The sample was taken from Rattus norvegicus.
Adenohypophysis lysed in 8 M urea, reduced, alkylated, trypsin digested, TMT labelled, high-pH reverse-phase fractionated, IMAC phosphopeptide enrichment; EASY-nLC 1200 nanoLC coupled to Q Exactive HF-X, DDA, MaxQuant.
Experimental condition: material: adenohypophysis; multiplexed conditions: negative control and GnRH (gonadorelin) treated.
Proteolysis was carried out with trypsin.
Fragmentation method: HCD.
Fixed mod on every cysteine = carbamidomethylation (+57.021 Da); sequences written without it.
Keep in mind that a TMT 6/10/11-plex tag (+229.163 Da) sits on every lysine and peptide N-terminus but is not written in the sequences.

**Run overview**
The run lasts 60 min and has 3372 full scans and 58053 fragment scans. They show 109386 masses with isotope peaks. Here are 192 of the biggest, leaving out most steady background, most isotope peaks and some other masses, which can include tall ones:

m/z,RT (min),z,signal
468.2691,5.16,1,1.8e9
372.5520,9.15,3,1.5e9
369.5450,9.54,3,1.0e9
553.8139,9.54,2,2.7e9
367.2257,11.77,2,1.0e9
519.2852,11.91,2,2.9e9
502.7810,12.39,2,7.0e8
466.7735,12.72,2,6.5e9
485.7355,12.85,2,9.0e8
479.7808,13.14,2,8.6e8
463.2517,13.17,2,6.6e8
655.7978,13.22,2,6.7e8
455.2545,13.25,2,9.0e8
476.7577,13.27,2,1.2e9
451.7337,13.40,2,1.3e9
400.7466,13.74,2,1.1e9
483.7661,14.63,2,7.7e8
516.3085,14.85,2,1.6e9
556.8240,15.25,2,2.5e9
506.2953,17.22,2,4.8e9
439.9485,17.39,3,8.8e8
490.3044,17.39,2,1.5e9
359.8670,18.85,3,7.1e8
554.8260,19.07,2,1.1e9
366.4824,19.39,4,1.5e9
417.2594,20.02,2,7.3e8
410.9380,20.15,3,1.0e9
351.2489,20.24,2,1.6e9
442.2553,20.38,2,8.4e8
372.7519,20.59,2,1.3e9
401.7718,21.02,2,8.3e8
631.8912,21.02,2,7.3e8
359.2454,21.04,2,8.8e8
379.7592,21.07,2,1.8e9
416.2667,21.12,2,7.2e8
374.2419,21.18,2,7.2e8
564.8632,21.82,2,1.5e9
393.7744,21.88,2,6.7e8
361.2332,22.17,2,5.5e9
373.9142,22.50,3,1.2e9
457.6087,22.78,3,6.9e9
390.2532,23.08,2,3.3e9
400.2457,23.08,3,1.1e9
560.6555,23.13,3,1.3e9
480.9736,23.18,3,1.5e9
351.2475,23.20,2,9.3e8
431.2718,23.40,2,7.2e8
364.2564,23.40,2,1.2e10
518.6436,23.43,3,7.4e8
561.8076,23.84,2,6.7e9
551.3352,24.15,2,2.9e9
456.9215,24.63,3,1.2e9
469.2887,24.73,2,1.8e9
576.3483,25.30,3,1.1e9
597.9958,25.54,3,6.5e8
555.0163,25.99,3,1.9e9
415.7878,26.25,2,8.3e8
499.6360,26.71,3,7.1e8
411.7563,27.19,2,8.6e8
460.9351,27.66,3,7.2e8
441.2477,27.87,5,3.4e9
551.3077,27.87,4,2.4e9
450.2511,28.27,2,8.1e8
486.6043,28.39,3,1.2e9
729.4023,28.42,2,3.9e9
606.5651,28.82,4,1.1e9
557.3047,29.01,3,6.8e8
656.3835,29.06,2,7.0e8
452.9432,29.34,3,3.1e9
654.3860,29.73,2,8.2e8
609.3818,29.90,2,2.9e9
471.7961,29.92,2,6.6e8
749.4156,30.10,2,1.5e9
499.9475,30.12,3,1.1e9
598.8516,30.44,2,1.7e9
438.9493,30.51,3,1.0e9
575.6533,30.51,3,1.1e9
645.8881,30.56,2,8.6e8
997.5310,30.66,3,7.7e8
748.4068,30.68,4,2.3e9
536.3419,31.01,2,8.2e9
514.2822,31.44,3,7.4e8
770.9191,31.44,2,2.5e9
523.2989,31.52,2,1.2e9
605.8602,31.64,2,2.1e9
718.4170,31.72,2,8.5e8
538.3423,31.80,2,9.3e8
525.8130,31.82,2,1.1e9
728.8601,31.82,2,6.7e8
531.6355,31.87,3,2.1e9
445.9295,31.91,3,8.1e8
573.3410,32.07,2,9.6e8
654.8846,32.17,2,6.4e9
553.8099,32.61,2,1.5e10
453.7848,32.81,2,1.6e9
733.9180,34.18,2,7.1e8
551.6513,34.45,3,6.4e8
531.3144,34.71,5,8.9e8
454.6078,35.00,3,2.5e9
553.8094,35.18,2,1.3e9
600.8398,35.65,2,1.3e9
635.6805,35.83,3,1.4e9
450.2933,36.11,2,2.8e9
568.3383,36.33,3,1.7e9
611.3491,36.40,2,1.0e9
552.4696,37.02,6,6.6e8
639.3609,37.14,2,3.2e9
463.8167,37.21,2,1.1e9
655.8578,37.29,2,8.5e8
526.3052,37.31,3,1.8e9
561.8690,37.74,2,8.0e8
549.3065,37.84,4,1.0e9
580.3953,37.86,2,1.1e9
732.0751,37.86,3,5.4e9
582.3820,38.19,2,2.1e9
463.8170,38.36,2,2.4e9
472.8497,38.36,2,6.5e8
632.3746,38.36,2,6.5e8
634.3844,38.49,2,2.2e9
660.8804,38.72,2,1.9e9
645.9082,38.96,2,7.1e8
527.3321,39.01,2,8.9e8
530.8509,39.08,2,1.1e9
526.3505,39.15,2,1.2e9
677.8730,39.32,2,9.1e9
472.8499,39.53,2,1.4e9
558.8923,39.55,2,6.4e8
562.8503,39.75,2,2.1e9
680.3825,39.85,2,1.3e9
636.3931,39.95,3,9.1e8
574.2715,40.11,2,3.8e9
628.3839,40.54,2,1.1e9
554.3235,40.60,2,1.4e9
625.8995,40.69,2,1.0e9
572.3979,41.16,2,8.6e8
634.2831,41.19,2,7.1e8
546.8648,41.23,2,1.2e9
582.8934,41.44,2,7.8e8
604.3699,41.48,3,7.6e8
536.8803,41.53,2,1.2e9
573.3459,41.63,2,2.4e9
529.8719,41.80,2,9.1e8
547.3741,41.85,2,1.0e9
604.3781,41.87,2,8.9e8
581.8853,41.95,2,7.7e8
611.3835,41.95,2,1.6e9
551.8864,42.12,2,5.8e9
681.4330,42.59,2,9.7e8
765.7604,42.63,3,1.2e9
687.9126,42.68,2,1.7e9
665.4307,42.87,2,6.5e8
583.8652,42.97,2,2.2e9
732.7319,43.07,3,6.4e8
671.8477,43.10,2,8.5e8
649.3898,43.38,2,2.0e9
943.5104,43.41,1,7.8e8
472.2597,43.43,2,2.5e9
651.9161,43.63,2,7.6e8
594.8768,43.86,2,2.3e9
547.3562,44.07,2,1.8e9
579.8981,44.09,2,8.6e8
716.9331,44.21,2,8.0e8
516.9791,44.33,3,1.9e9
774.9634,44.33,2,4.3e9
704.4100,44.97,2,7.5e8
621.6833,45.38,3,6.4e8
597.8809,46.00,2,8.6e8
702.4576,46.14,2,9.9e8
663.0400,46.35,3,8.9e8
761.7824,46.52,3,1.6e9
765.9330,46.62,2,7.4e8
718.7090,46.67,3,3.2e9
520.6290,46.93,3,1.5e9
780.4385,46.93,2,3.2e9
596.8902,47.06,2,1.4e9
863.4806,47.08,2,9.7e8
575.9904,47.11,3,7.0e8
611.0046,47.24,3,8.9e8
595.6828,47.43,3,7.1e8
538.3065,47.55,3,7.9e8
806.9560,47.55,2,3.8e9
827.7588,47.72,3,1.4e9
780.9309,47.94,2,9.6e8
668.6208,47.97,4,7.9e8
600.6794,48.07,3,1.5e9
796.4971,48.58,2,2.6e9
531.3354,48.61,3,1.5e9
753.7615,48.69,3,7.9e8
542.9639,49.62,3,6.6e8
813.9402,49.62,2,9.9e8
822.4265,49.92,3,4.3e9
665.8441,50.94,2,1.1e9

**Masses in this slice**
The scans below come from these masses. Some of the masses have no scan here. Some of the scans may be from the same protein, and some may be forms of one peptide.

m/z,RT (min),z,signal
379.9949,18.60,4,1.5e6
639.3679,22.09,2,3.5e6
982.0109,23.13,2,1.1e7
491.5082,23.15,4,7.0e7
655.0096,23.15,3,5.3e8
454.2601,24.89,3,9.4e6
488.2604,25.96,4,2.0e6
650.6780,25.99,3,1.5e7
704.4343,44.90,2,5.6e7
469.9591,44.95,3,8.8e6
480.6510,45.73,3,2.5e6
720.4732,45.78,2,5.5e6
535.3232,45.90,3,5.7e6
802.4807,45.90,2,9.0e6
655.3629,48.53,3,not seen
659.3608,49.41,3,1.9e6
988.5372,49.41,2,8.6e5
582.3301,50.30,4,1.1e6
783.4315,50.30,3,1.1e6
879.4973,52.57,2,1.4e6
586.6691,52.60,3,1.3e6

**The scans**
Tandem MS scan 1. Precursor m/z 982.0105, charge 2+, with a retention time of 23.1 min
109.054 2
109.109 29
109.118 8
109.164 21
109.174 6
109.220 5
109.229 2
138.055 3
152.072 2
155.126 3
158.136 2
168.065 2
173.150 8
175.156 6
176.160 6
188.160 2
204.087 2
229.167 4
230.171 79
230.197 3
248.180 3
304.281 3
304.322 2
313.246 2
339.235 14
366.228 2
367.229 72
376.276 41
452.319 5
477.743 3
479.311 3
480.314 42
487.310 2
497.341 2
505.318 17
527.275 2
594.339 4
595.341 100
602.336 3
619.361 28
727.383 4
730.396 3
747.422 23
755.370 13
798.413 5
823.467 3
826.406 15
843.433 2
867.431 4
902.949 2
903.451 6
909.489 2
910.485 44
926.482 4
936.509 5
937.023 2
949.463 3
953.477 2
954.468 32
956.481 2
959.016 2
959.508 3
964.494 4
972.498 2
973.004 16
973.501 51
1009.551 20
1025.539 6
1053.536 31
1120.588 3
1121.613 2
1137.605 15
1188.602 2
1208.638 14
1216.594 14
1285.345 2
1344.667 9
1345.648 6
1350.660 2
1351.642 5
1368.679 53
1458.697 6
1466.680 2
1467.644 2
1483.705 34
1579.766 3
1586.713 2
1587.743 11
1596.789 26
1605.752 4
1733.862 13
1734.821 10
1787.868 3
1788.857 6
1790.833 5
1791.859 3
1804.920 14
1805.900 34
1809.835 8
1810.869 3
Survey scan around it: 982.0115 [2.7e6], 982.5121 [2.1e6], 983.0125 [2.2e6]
Marked peaks: 376.28: y1 +K, 505.32: y2 +E, 619.36: y3 +N, 747.42: y4 +Q, 910.49: y5 +Y, 1009.55: y6 +V, 1137.61: y7 +Q, 1208.64: y8 +A, 1368.68: y9 +C, 1483.71: y10 +D, 1596.79: y11 +I, 367.23: b1 +H, 480.31: b2 +I, 595.34: b3 +D, 755.37: b4 +C, 826.41: b5 +A, 954.47: b6 +Q, 1053.54: b7 +V, 527.28: b7^2+, 1216.59: b8 +Y, 1344.67: b9 +Q, 1458.70: b10 +N, 1587.74: b11 +E, 487.31: y2-H2O, 602.34: y3-NH3, 730.40: y4-NH3, 1120.59: y7-NH3, 1350.66: y9-H2O, 1351.64: y9-NH3, 1466.68: y10-NH3, 1579.77: y11-NH3, 339.24: a1, 452.32: a2, 798.41: a5, 1025.54: a7, 1188.60: a8, 973.00: p-H2O^2+, 973.50: p-NH3^2+, 230.17: cleaved tag
Shortlist:
  HIDCAQVYQNEK	99%
Protein: Aldo-keto reductase family 1 member B1 (Akr1b1, P07943)

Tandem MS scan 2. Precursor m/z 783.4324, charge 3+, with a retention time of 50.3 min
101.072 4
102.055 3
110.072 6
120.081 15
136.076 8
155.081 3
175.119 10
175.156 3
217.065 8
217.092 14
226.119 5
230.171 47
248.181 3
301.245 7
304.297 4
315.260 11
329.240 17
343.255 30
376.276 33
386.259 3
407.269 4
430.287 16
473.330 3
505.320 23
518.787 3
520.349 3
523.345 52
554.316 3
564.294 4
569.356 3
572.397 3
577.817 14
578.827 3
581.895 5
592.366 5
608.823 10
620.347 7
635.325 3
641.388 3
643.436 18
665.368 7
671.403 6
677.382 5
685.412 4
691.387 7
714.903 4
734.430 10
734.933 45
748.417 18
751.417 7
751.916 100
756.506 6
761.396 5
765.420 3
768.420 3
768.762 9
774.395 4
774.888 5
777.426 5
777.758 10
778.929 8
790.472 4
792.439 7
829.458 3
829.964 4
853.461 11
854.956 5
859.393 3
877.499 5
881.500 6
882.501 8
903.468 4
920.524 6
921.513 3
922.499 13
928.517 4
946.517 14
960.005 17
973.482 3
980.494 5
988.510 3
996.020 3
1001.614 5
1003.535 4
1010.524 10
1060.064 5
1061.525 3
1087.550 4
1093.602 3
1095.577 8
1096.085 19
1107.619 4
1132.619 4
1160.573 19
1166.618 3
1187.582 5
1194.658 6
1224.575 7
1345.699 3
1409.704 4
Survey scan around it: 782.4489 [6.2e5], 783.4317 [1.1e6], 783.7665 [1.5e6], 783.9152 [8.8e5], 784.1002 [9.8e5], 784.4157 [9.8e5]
Marked peaks: none made
Shortlist: unassigned

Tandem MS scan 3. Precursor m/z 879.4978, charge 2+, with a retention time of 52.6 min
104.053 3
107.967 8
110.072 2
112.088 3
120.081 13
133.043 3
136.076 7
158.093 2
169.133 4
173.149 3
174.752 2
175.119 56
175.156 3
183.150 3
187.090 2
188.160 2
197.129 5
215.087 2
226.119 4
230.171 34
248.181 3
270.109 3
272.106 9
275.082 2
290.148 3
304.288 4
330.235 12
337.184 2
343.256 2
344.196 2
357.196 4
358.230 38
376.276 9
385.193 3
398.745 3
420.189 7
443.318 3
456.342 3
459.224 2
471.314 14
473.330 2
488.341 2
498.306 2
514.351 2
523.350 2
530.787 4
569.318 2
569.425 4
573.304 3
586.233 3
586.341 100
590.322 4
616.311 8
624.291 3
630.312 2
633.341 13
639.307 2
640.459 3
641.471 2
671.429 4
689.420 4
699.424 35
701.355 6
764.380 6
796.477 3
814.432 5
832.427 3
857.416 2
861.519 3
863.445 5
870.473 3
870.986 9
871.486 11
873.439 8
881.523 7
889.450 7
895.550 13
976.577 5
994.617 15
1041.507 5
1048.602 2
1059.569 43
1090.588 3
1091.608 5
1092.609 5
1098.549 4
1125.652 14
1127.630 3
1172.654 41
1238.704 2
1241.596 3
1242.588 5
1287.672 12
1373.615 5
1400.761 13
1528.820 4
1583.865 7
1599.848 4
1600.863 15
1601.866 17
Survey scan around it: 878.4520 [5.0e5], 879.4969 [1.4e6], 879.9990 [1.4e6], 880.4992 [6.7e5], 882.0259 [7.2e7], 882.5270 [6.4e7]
Marked peaks: 175.12: y1 +R, 290.15: y2 +D, 633.34: y5 +PVF, 764.38: y6 +M, 863.45: y7 +V, 1059.57: y9 +PV, 1172.65: y10 +L, 1287.67: y11 +D, 1400.76: y12 +L, 358.23: b1 +Q, 471.31: b2 +L, 586.34: b3 +D, 699.42: b4 +L, 796.48: b5 +P, 895.55: b6 +V, 994.62: b7 +V, 1125.65: b8 +M, 1583.87: b12, 158.09: y1-NH3, 420.19: y3-NH3, 616.31: y5-NH3, 569.32: b3-NH3, 330.24: a1, 443.32: a2, 671.43: a4, 870.99: p-NH3^2+, 169.13: int PV-CO, 197.13: int PV, 344.20: int PVF, 459.22: int PVFD, 104.05: imm M, 112.09: imm R-NH3, 120.08: imm F, 230.17: cleaved tag, 871.49: p-NH3^2+ iso1
Shortlist:
  QLDLPVVMPVFDR	99%
Protein: Phosphodiesterase (Pde8a, Q76KC6)

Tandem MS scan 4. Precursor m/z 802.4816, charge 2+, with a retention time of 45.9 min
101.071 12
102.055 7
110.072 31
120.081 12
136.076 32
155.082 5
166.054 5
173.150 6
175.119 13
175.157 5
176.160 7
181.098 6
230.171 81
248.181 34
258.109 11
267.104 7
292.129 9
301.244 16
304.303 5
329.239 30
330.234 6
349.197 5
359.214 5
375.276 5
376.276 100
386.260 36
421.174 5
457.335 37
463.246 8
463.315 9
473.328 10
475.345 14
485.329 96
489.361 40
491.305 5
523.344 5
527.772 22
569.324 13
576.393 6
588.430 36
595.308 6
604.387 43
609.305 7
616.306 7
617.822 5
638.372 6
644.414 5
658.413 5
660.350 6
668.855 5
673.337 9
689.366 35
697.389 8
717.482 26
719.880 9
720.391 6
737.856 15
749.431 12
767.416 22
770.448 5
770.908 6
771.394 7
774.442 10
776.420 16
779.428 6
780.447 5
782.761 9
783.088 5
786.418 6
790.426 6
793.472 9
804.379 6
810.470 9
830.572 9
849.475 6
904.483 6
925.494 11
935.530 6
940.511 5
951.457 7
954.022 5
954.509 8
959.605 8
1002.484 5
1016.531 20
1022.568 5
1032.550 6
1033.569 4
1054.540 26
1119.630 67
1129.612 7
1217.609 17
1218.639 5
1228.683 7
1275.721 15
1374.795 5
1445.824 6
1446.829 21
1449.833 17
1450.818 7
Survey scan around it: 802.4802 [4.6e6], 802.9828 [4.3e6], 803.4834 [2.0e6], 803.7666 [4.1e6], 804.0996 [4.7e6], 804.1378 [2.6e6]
Marked peaks: 376.28: y1 +K, 475.35: y2 +V, 588.43: y3 +L, 1022.57: y7, 1119.63: y8 +P, 1275.72: y10 +GV, 329.24: b1 +V, 386.26: b2 +G, 485.33: b3 +V, 1016.53: b8, 1129.61: b9 +L, 1228.68: b10 +V, 301.24: a1, 457.34: a3, 793.47: p-H2O^2+, 230.17: cleaved tag
Shortlist:
  VGVPSTMDLVK	99%
Protein: RNA helicase (Ddx50, D3ZG48)

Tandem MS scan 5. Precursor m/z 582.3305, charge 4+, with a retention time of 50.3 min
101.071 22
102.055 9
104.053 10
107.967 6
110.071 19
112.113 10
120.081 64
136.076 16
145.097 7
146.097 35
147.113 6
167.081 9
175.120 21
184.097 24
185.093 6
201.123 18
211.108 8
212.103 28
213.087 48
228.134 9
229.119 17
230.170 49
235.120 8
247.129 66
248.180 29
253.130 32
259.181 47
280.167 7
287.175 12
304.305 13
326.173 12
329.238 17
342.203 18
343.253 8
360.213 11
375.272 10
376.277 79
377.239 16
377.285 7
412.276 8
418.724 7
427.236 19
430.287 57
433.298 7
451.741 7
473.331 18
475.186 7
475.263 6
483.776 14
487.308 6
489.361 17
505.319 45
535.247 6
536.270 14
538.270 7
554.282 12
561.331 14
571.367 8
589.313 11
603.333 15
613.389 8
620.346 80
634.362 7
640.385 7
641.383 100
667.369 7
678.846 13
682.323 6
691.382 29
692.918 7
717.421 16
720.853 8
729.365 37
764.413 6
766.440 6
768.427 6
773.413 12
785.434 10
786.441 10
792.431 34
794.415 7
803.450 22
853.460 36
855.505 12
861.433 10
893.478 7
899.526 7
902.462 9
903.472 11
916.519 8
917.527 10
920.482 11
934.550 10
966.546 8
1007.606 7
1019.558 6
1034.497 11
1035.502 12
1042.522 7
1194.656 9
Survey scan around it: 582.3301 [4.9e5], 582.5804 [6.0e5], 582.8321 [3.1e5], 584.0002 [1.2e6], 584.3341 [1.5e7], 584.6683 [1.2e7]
Marked peaks: 376.28: y1 +K, 505.32: y2 +E, 620.35: y3 +D, 691.38: y4 +A, 792.43: y5 +T, 920.48: y6 +Q, 1019.56: y7 +V, 329.24: b1 +V, 430.29: b2 +T, 641.38: b4 +PN, 853.46: b6 +PD, 966.55: b7 +L, 1194.66: b9 +LD, 487.31: y2-H2O, 451.74: y6-H2O^2+, 412.28: b2-H2O, 613.39: a4, 326.17: int PDL, 342.20: int DLL, 554.28: int PDLLD, 667.37: int PDLLDL, 101.07: imm Q, 102.06: imm E, 230.17: cleaved tag
Shortlist:
  VTPNPDLLDLVQTADEK	99%
Protein: Synaptopodin (Synpo, Q9Z327)

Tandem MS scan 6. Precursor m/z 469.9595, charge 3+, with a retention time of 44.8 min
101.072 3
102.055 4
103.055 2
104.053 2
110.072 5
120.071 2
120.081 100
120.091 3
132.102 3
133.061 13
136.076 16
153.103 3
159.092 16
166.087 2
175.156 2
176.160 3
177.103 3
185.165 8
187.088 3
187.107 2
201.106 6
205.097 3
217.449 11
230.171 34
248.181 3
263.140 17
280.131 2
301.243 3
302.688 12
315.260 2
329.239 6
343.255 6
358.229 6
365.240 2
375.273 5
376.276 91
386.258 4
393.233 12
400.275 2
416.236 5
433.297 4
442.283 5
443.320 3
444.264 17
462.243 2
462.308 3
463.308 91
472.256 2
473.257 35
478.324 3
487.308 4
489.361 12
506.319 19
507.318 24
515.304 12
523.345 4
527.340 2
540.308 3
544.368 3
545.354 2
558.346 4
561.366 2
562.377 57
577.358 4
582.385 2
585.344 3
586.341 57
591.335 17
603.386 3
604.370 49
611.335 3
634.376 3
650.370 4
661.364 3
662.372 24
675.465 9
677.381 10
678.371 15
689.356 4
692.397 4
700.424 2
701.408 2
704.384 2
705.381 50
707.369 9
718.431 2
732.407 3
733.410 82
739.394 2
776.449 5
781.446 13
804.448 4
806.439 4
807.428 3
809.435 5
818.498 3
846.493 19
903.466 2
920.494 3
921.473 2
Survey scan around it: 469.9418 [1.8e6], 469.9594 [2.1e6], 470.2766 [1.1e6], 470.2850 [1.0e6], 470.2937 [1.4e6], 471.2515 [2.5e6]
Marked peaks: 376.28: y1 +K, 463.31: y2 +S, 562.38: y3 +V, 675.47: y4 +I, 358.23: b1 +Q, 473.26: b2 +D, 586.34: b3 +L, 733.41: b4 +F, 846.49: b5 +I, 544.37: y3-H2O, 545.35: y3-NH3, 558.35: a3, 818.50: a5, 187.11: int VS, 101.07: imm Q, 120.08: imm F, 230.17: cleaved tag
Shortlist:
  QDLFIVSK	99%
Protein: Aldo-keto reductase family 1 member B1 (Akr1b1, P07943)

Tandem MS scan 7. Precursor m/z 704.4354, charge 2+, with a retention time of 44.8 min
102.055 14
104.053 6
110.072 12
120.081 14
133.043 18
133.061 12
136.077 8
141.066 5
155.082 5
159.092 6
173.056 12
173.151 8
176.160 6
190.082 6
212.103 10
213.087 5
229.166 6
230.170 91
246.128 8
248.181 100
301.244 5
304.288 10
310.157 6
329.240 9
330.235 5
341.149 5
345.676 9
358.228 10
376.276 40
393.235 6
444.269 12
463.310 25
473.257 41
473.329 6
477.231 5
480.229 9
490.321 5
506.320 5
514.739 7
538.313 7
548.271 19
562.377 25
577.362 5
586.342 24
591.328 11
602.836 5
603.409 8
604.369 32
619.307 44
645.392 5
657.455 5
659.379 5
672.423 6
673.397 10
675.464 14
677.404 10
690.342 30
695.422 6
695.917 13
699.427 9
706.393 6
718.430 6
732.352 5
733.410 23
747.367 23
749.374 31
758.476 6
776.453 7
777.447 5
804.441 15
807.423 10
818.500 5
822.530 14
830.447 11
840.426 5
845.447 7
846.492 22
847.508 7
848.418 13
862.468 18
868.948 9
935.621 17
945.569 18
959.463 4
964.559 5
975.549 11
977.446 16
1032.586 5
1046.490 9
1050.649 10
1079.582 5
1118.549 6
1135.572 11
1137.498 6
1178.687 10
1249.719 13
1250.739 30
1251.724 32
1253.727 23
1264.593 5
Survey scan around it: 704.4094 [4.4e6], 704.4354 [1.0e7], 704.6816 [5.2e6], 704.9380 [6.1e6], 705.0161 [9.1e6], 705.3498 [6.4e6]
The same neutral mass as scan 6, at another charge and at about the same time. Recurring here: scan 6's b2, b3, b4, b5, y1, y2, y3 and y4.
Marked peaks: 376.28: y1 +K, 463.31: y2 +S, 562.38: y3 +V, 675.46: y4 +I, 822.53: y5 +F, 935.62: y6 +L, 1050.65: y7 +D, 358.23: b1 +Q, 473.26: b2 +D, 586.34: b3 +L, 733.41: b4 +F, 846.49: b5 +I, 945.57: b6 +V, 1032.59: b7 +S, 657.46: y4-H2O, 330.24: a1, 818.50: a5, 695.42: p-H2O^2+, 695.92: p-NH3^2+, 120.08: imm F, 230.17: cleaved tag
Shortlist:
  QDLFIVSK	99%
Protein: Aldo-keto reductase family 1 member B1 (Akr1b1, P07943)

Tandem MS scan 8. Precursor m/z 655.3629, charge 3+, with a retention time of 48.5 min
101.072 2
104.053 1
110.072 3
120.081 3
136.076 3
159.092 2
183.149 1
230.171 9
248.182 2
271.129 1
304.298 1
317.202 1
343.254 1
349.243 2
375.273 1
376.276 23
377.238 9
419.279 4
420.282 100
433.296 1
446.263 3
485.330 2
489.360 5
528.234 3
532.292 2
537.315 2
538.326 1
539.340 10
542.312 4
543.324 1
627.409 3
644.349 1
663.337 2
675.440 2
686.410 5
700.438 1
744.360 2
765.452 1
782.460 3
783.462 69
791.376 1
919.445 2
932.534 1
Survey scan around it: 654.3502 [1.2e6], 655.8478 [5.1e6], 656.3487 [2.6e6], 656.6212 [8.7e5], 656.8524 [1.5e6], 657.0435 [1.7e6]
Marked peaks: 376.28: y1 +K, 489.36: y2 +I, 675.44: y3 +W, 932.53: y5 +EQ, 532.29: b3 +TNS, 663.34: b4 +M, 791.38: b5 +Q, 919.45: b6 +Q, 101.07: imm Q, 104.05: imm M, 159.09: imm W, 230.17: cleaved tag
Shortlist:
  TNSMQQLEQWIK	90%
Protein: Pleckstrin homology domain containing A5 (Plekha5, E9PTG5)

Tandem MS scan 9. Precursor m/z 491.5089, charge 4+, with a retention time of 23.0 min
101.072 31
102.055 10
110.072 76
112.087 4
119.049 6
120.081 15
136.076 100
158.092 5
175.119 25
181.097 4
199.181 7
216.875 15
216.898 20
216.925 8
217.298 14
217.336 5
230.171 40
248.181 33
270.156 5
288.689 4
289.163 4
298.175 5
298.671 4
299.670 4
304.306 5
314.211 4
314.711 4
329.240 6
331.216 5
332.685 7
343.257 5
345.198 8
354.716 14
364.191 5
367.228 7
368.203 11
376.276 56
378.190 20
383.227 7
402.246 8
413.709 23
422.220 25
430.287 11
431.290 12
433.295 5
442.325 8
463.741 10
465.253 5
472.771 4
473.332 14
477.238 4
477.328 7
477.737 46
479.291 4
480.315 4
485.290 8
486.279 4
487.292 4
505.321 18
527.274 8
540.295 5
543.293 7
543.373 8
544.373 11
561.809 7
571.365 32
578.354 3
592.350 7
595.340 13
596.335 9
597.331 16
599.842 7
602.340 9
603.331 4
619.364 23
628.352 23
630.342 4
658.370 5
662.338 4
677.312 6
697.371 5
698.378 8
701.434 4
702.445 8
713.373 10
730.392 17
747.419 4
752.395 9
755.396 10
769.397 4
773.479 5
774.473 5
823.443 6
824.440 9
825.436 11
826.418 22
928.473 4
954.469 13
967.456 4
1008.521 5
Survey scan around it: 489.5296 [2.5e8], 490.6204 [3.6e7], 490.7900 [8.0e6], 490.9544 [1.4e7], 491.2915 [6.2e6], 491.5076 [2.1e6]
The same neutral mass as scan 1, at another charge and at about the same time. Shared peaks include scan 1's b3, b5, b6, b7^2+, y1, y2, y3 and y4.
Marked peaks: 376.28: y1 +K, 505.32: y2 +E, 619.36: y3 +N, 747.42: y4 +Q, 367.23: b1 +H, 480.32: b2 +I, 595.34: b3 +D, 298.18: b3^2+, 378.19: b4^2+ +C, 826.42: b5 +A, 413.71: b5^2+, 954.47: b6 +Q, 477.74: b6^2+, 527.27: b7^2+ +V, 602.34: y3-NH3, 730.39: y4-NH3, 101.07: imm Q, 102.06: imm E, 110.07: imm H, 136.08: imm Y, 230.17: cleaved tag
Shortlist:
  HIDCAQVYQNEK	99%
Protein: Aldo-keto reductase family 1 member B1 (Akr1b1, P07943)

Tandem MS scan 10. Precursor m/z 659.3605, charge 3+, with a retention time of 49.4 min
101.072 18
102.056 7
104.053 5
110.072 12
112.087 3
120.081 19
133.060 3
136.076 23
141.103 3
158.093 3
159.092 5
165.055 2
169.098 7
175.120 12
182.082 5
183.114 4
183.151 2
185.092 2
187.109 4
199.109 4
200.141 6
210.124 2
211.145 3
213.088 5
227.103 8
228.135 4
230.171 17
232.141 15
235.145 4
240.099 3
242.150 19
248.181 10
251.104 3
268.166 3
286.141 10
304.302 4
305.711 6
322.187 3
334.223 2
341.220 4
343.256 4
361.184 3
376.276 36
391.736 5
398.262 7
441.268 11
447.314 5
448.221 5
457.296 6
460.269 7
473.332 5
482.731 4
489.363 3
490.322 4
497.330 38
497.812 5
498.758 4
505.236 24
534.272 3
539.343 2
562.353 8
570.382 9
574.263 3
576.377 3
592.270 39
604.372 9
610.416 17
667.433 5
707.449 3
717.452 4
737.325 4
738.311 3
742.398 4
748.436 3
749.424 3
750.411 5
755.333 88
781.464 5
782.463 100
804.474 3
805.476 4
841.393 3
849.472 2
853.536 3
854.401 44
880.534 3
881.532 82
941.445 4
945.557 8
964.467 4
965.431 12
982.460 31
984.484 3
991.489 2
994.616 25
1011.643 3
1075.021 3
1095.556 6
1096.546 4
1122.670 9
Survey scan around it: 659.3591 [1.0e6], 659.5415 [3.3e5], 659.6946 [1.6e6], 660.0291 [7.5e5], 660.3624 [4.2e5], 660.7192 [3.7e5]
Marked peaks: 175.12: y1 +R, 232.14: y2 +G, 361.18: y3 +E, 505.24: y5 +GS, 592.27: y6 +S, 755.33: y7 +Y, 854.40: y8 +V, 982.46: y9 +Q, 398.26: b2 +PA, 497.33: b3 +V, 610.42: b4 +I, 667.43: b5 +G, 782.46: b6 +D, 881.53: b7 +V, 994.62: b8 +L, 1122.67: b9 +Q, 158.09: y1-NH3, 574.26: y6-H2O, 737.33: y7-H2O, 738.31: y7-NH3, 965.43: y9-NH3, 482.73: y9-H2O^2+, 853.54: a7, 200.14: int QV-CO, 228.14: int QV, 242.15: int LQ, 251.10: int YS, 286.14: int IGD, 341.22: int VLQ, 101.07: imm Q, 102.06: imm E, 112.09: imm R-NH3, 136.08: imm Y, 230.17: cleaved tag
Shortlist:
  PAVIGDVLQVYSGSEGR	99%
Protein: RNA helicase (Ddx50, D3ZG48)

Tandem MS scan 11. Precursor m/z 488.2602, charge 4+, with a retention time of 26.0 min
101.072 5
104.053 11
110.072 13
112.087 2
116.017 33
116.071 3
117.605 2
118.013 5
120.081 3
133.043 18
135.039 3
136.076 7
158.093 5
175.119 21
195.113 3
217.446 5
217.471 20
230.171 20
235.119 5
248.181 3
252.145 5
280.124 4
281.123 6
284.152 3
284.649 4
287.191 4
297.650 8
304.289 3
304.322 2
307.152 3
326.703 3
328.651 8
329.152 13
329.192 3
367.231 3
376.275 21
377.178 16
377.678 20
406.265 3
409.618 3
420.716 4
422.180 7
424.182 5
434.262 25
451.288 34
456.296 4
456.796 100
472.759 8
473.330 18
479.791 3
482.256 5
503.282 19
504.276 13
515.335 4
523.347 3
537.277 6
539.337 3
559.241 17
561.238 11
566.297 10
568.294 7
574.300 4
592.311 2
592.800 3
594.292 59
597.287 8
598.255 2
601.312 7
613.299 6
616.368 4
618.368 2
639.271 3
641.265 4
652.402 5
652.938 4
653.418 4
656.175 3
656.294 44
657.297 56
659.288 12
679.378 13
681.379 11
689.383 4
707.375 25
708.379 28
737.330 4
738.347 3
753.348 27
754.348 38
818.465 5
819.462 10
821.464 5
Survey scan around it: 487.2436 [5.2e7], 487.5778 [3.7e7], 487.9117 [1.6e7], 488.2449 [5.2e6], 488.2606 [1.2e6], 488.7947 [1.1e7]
Marked peaks: 376.28: y1 +K, 618.37: y3 +NQ, 568.29: y7^2+, 515.34: b3 +AIT, 652.40: b4 +H, 326.70: b4^2+, 472.76: b6^2+ +YE, 537.28: b7^2+ +E, 601.31: b8^2+ +Q, 592.31: b8-H2O^2+, 592.80: b8-NH3^2+, 101.07: imm Q, 104.05: imm M, 110.07: imm H, 136.08: imm Y, 230.17: cleaved tag
Shortlist:
  AITHYEEQMNQK	90%
Protein: Guanylate-binding protein 2 (Gbp2, Q63663)
Likely also present: GFCLPPHCSR, 3+, precursor 487.24. Ions: 175.12: y1, 422.18: y3, 434.26: b2, 559.24: y4, 594.29: b3, 656.29: y5, 707.38: b4, 753.35: y6

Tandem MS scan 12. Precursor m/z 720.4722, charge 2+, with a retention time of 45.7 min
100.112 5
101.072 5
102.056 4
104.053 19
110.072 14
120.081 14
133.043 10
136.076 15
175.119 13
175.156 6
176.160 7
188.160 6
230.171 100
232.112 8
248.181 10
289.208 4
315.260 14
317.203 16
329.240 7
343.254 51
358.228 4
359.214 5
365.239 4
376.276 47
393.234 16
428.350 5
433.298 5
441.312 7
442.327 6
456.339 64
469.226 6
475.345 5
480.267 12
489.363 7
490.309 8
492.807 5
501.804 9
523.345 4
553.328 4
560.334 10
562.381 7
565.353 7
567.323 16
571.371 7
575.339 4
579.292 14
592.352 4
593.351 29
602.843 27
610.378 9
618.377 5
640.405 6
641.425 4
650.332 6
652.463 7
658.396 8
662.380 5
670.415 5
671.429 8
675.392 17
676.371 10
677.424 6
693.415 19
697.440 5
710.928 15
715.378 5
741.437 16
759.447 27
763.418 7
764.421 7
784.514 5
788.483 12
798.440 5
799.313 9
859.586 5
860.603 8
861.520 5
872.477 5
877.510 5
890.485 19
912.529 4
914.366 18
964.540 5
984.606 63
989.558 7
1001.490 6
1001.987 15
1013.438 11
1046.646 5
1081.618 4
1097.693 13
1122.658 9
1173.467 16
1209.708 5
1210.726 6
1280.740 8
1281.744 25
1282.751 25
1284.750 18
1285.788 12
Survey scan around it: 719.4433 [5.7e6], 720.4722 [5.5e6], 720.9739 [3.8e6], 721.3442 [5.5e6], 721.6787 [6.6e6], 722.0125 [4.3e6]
Marked peaks: 376.28: y1 +K, 433.30: y2 +G, 618.38: y4 +QG, 788.48: y6 +IG, 984.61: y8 +PV, 492.81: y8^2+, 1097.69: y9 +I, 343.25: b1 +I, 456.34: b2 +I, 652.46: b4 +PV, 315.26: a1, 101.07: imm Q, 230.17: cleaved tag
Shortlist:
  IIPVIGQGGK	99%
Protein: Phosphodiesterase (Pde8a, Q76KC6)
Likely also present: VLESTMVCVDNSEYMR, 3+, precursor 721.34. Ions: 175.12: y1, 442.33: b2, 469.23: y3, 658.40: b4, 759.45: b5, 890.49: b6, 914.37: y7, 989.56: b7, 1013.44: y8, 1173.47: y9

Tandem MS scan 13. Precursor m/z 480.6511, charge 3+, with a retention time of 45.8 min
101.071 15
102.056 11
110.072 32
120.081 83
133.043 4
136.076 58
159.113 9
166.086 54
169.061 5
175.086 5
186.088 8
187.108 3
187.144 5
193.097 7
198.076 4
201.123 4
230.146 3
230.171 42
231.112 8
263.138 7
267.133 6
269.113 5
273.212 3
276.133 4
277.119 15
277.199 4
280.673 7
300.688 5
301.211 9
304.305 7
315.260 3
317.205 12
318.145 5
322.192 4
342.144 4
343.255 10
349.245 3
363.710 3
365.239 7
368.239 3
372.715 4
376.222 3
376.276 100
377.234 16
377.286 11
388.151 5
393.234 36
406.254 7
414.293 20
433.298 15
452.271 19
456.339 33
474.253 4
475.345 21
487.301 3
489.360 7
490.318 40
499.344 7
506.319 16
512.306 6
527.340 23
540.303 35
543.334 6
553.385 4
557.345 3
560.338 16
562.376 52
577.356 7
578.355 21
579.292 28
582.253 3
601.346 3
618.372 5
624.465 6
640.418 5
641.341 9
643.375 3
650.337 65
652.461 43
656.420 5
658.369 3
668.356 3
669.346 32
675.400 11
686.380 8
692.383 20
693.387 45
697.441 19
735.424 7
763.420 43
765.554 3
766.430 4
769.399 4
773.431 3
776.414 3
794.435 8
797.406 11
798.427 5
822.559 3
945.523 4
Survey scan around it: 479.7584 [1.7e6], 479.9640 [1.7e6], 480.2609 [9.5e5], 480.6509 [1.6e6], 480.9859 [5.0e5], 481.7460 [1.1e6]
The same neutral mass as scan 12, at another charge and at about the same time. Shared peaks include scan 12's b1, b2, b4, y1, y2 and y4.
Marked peaks: 376.28: y1 +K, 433.30: y2 +G, 490.32: y3 +G, 618.37: y4 +Q, 675.40: y5 +G, 343.26: b1 +I, 456.34: b2 +I, 652.46: b4 +PV, 822.56: b6 +IG, 601.35: y4-NH3, 658.37: y5-NH3, 315.26: a1, 624.47: a4, 101.07: imm Q, 230.17: cleaved tag
Shortlist:
  IIPVIGQGGK	99%
Protein: Phosphodiesterase (Pde8a, Q76KC6)

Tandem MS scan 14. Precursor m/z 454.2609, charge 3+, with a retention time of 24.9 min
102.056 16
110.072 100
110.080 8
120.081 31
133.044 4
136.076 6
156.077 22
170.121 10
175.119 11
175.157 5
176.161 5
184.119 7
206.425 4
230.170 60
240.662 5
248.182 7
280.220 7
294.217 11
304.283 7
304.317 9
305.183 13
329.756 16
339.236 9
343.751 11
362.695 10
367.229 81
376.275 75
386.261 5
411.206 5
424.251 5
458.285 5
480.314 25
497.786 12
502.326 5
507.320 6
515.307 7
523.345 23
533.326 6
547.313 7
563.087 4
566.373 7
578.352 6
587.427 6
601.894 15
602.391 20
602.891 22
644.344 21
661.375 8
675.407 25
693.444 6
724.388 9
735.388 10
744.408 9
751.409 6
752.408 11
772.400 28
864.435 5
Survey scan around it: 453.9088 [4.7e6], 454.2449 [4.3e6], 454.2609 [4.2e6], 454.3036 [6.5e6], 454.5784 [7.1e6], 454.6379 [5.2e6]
Marked peaks: 376.28: y1 +K, 523.35: y2 +F, 752.41: y4 +DN, 367.23: b1 +H, 184.12: b1^2+, 480.31: b2 +L, 240.66: b2^2+, 305.18: b3^2+ +E, 724.39: b4 +D, 362.70: b4^2+, 735.39: y4-NH3, 864.44: y5-NH3, 411.21: b5-NH3^2+, 339.24: a1, 102.06: imm E, 110.07: imm H, 120.08: imm F, 230.17: cleaved tag
Shortlist:
  HLEDNFK	99%
Protein: Phosphodiesterase (Pde8a, Q76KC6)

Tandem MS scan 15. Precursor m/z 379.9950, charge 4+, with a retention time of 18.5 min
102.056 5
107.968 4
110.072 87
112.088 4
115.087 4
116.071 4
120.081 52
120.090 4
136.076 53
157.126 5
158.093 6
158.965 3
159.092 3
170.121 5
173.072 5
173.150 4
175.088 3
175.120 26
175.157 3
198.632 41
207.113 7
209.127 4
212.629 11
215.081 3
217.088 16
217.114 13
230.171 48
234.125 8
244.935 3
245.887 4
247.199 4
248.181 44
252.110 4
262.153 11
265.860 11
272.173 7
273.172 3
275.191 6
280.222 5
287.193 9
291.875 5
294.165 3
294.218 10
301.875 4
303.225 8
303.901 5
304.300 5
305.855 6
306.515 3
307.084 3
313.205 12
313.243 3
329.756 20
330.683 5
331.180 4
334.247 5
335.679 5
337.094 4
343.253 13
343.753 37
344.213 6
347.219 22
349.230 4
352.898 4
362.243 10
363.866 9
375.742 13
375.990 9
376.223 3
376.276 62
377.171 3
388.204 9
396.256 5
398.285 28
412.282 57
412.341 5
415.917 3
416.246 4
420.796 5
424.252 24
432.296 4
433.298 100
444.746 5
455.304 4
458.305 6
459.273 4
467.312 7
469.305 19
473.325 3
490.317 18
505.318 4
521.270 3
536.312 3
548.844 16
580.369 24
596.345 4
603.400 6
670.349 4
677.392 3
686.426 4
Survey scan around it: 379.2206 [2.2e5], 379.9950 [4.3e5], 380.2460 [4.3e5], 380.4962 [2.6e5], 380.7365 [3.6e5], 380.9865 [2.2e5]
Marked peaks: 376.28: y1 +K, 433.30: y2 +G, 580.37: y3 +F, 294.22: b1^2+ +K, 343.75: b2^2+ +V, 412.28: b3^2+ +H, 275.19: b3^3+, 469.31: b4^2+ +N, 313.21: b4^3+, 375.74: p-NH3^4+, 110.07: imm H, 120.08: imm F, 230.17: cleaved tag, 375.99: p-NH3^4+ iso1
Shortlist:
  KVHNFGK	95%
Protein: Pleckstrin homology domain containing A5 (Plekha5, E9PTG5)

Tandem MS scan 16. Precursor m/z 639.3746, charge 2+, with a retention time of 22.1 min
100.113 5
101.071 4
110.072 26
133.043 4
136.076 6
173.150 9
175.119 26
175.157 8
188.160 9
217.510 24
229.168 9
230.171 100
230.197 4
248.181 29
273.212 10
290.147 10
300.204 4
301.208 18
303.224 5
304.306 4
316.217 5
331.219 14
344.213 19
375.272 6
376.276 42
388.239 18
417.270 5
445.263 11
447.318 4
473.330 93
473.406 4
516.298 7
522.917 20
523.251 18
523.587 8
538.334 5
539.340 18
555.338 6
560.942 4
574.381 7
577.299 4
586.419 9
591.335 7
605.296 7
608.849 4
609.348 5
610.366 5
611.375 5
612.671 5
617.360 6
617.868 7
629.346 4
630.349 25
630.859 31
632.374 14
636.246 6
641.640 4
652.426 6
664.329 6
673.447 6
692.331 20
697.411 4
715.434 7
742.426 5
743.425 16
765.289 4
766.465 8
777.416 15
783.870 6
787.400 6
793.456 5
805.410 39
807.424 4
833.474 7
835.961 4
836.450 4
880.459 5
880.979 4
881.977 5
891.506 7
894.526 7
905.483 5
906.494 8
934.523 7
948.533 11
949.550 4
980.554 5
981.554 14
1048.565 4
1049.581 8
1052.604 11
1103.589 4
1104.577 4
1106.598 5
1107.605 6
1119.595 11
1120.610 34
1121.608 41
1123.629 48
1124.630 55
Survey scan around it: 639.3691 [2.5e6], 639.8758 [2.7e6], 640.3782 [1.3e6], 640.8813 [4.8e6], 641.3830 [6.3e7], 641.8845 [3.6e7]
Marked peaks: 376.28: y1 +K, 473.33: y2 +P, 586.42: y3 +I, 673.45: y4 +S, 833.47: y5 +C, 934.52: y6 +T, 344.21: b1 +N, 445.26: b2 +T, 605.30: b3 +C, 692.33: b4 +S, 805.41: b5 +I, 787.40: b5-H2O, 316.22: a1, 417.27: a2, 577.30: a3, 664.33: a4, 777.42: a5, 630.86: p-NH3^2+, 133.04: imm C(cam), 230.17: cleaved tag
Shortlist:
  NTCSIPK	90%
Protein: Phosphodiesterase (Pde8a, Q76KC6)

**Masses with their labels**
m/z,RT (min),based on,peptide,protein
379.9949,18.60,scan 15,KVHNFGK,Plekha5
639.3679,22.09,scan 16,NTCSIPK,Pde8a
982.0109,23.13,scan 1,HIDCAQVYQNEK,Akr1b1
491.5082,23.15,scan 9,HIDCAQVYQNEK,Akr1b1
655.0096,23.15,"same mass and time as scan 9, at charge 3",HIDCAQVYQNEK,Akr1b1
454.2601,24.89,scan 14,HLEDNFK,Pde8a
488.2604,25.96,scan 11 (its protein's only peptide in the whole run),AITHYEEQMNQK,Gbp2 (rests on one peptide)
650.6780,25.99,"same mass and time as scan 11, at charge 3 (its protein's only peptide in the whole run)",AITHYEEQMNQK,Gbp2 (rests on one peptide)
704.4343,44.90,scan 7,QDLFIVSK,Akr1b1
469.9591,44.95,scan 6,QDLFIVSK,Akr1b1
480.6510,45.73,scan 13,IIPVIGQGGK,Pde8a
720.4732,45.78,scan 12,IIPVIGQGGK,Pde8a
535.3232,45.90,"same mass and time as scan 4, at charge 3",VGVPSTMDLVK,Ddx50
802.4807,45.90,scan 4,VGVPSTMDLVK,Ddx50
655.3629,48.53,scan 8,TNSMQQLEQWIK,Plekha5
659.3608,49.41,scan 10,PAVIGDVLQVYSGSEGR,Ddx50
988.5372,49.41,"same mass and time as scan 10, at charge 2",PAVIGDVLQVYSGSEGR,Ddx50
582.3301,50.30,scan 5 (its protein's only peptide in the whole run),VTPNPDLLDLVQTADEK,Synpo (rests on one peptide)
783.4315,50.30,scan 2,no label,-
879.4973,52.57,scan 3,QLDLPVVMPVFDR,Pde8a
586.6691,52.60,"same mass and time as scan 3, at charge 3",QLDLPVVMPVFDR,Pde8a

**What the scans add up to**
- Scans 1, 6, 7 and 9: 2 peptides of Aldo-keto reductase family 1 member B1 (Akr1b1, P07943). These scans cover residues 42-53 and 71-78 of its 316 residues.
- Scans 3, 12, 13, 14 and 16: 4 peptides of Phosphodiesterase (Pde8a, Q76KC6). These scans cover residues 300-309, 751-770 and 799-805 of its 823 residues.
- Scans 4 and 10: 2 peptides of RNA helicase (Ddx50, D3ZG48). These scans cover residues 372-388 and 511-521 of its 734 residues.
- Scans 8 and 15: 2 peptides of Pleckstrin homology domain containing A5 (Plekha5, E9PTG5). These scans cover residues 152-158 and 415-426 of its 1281 residues.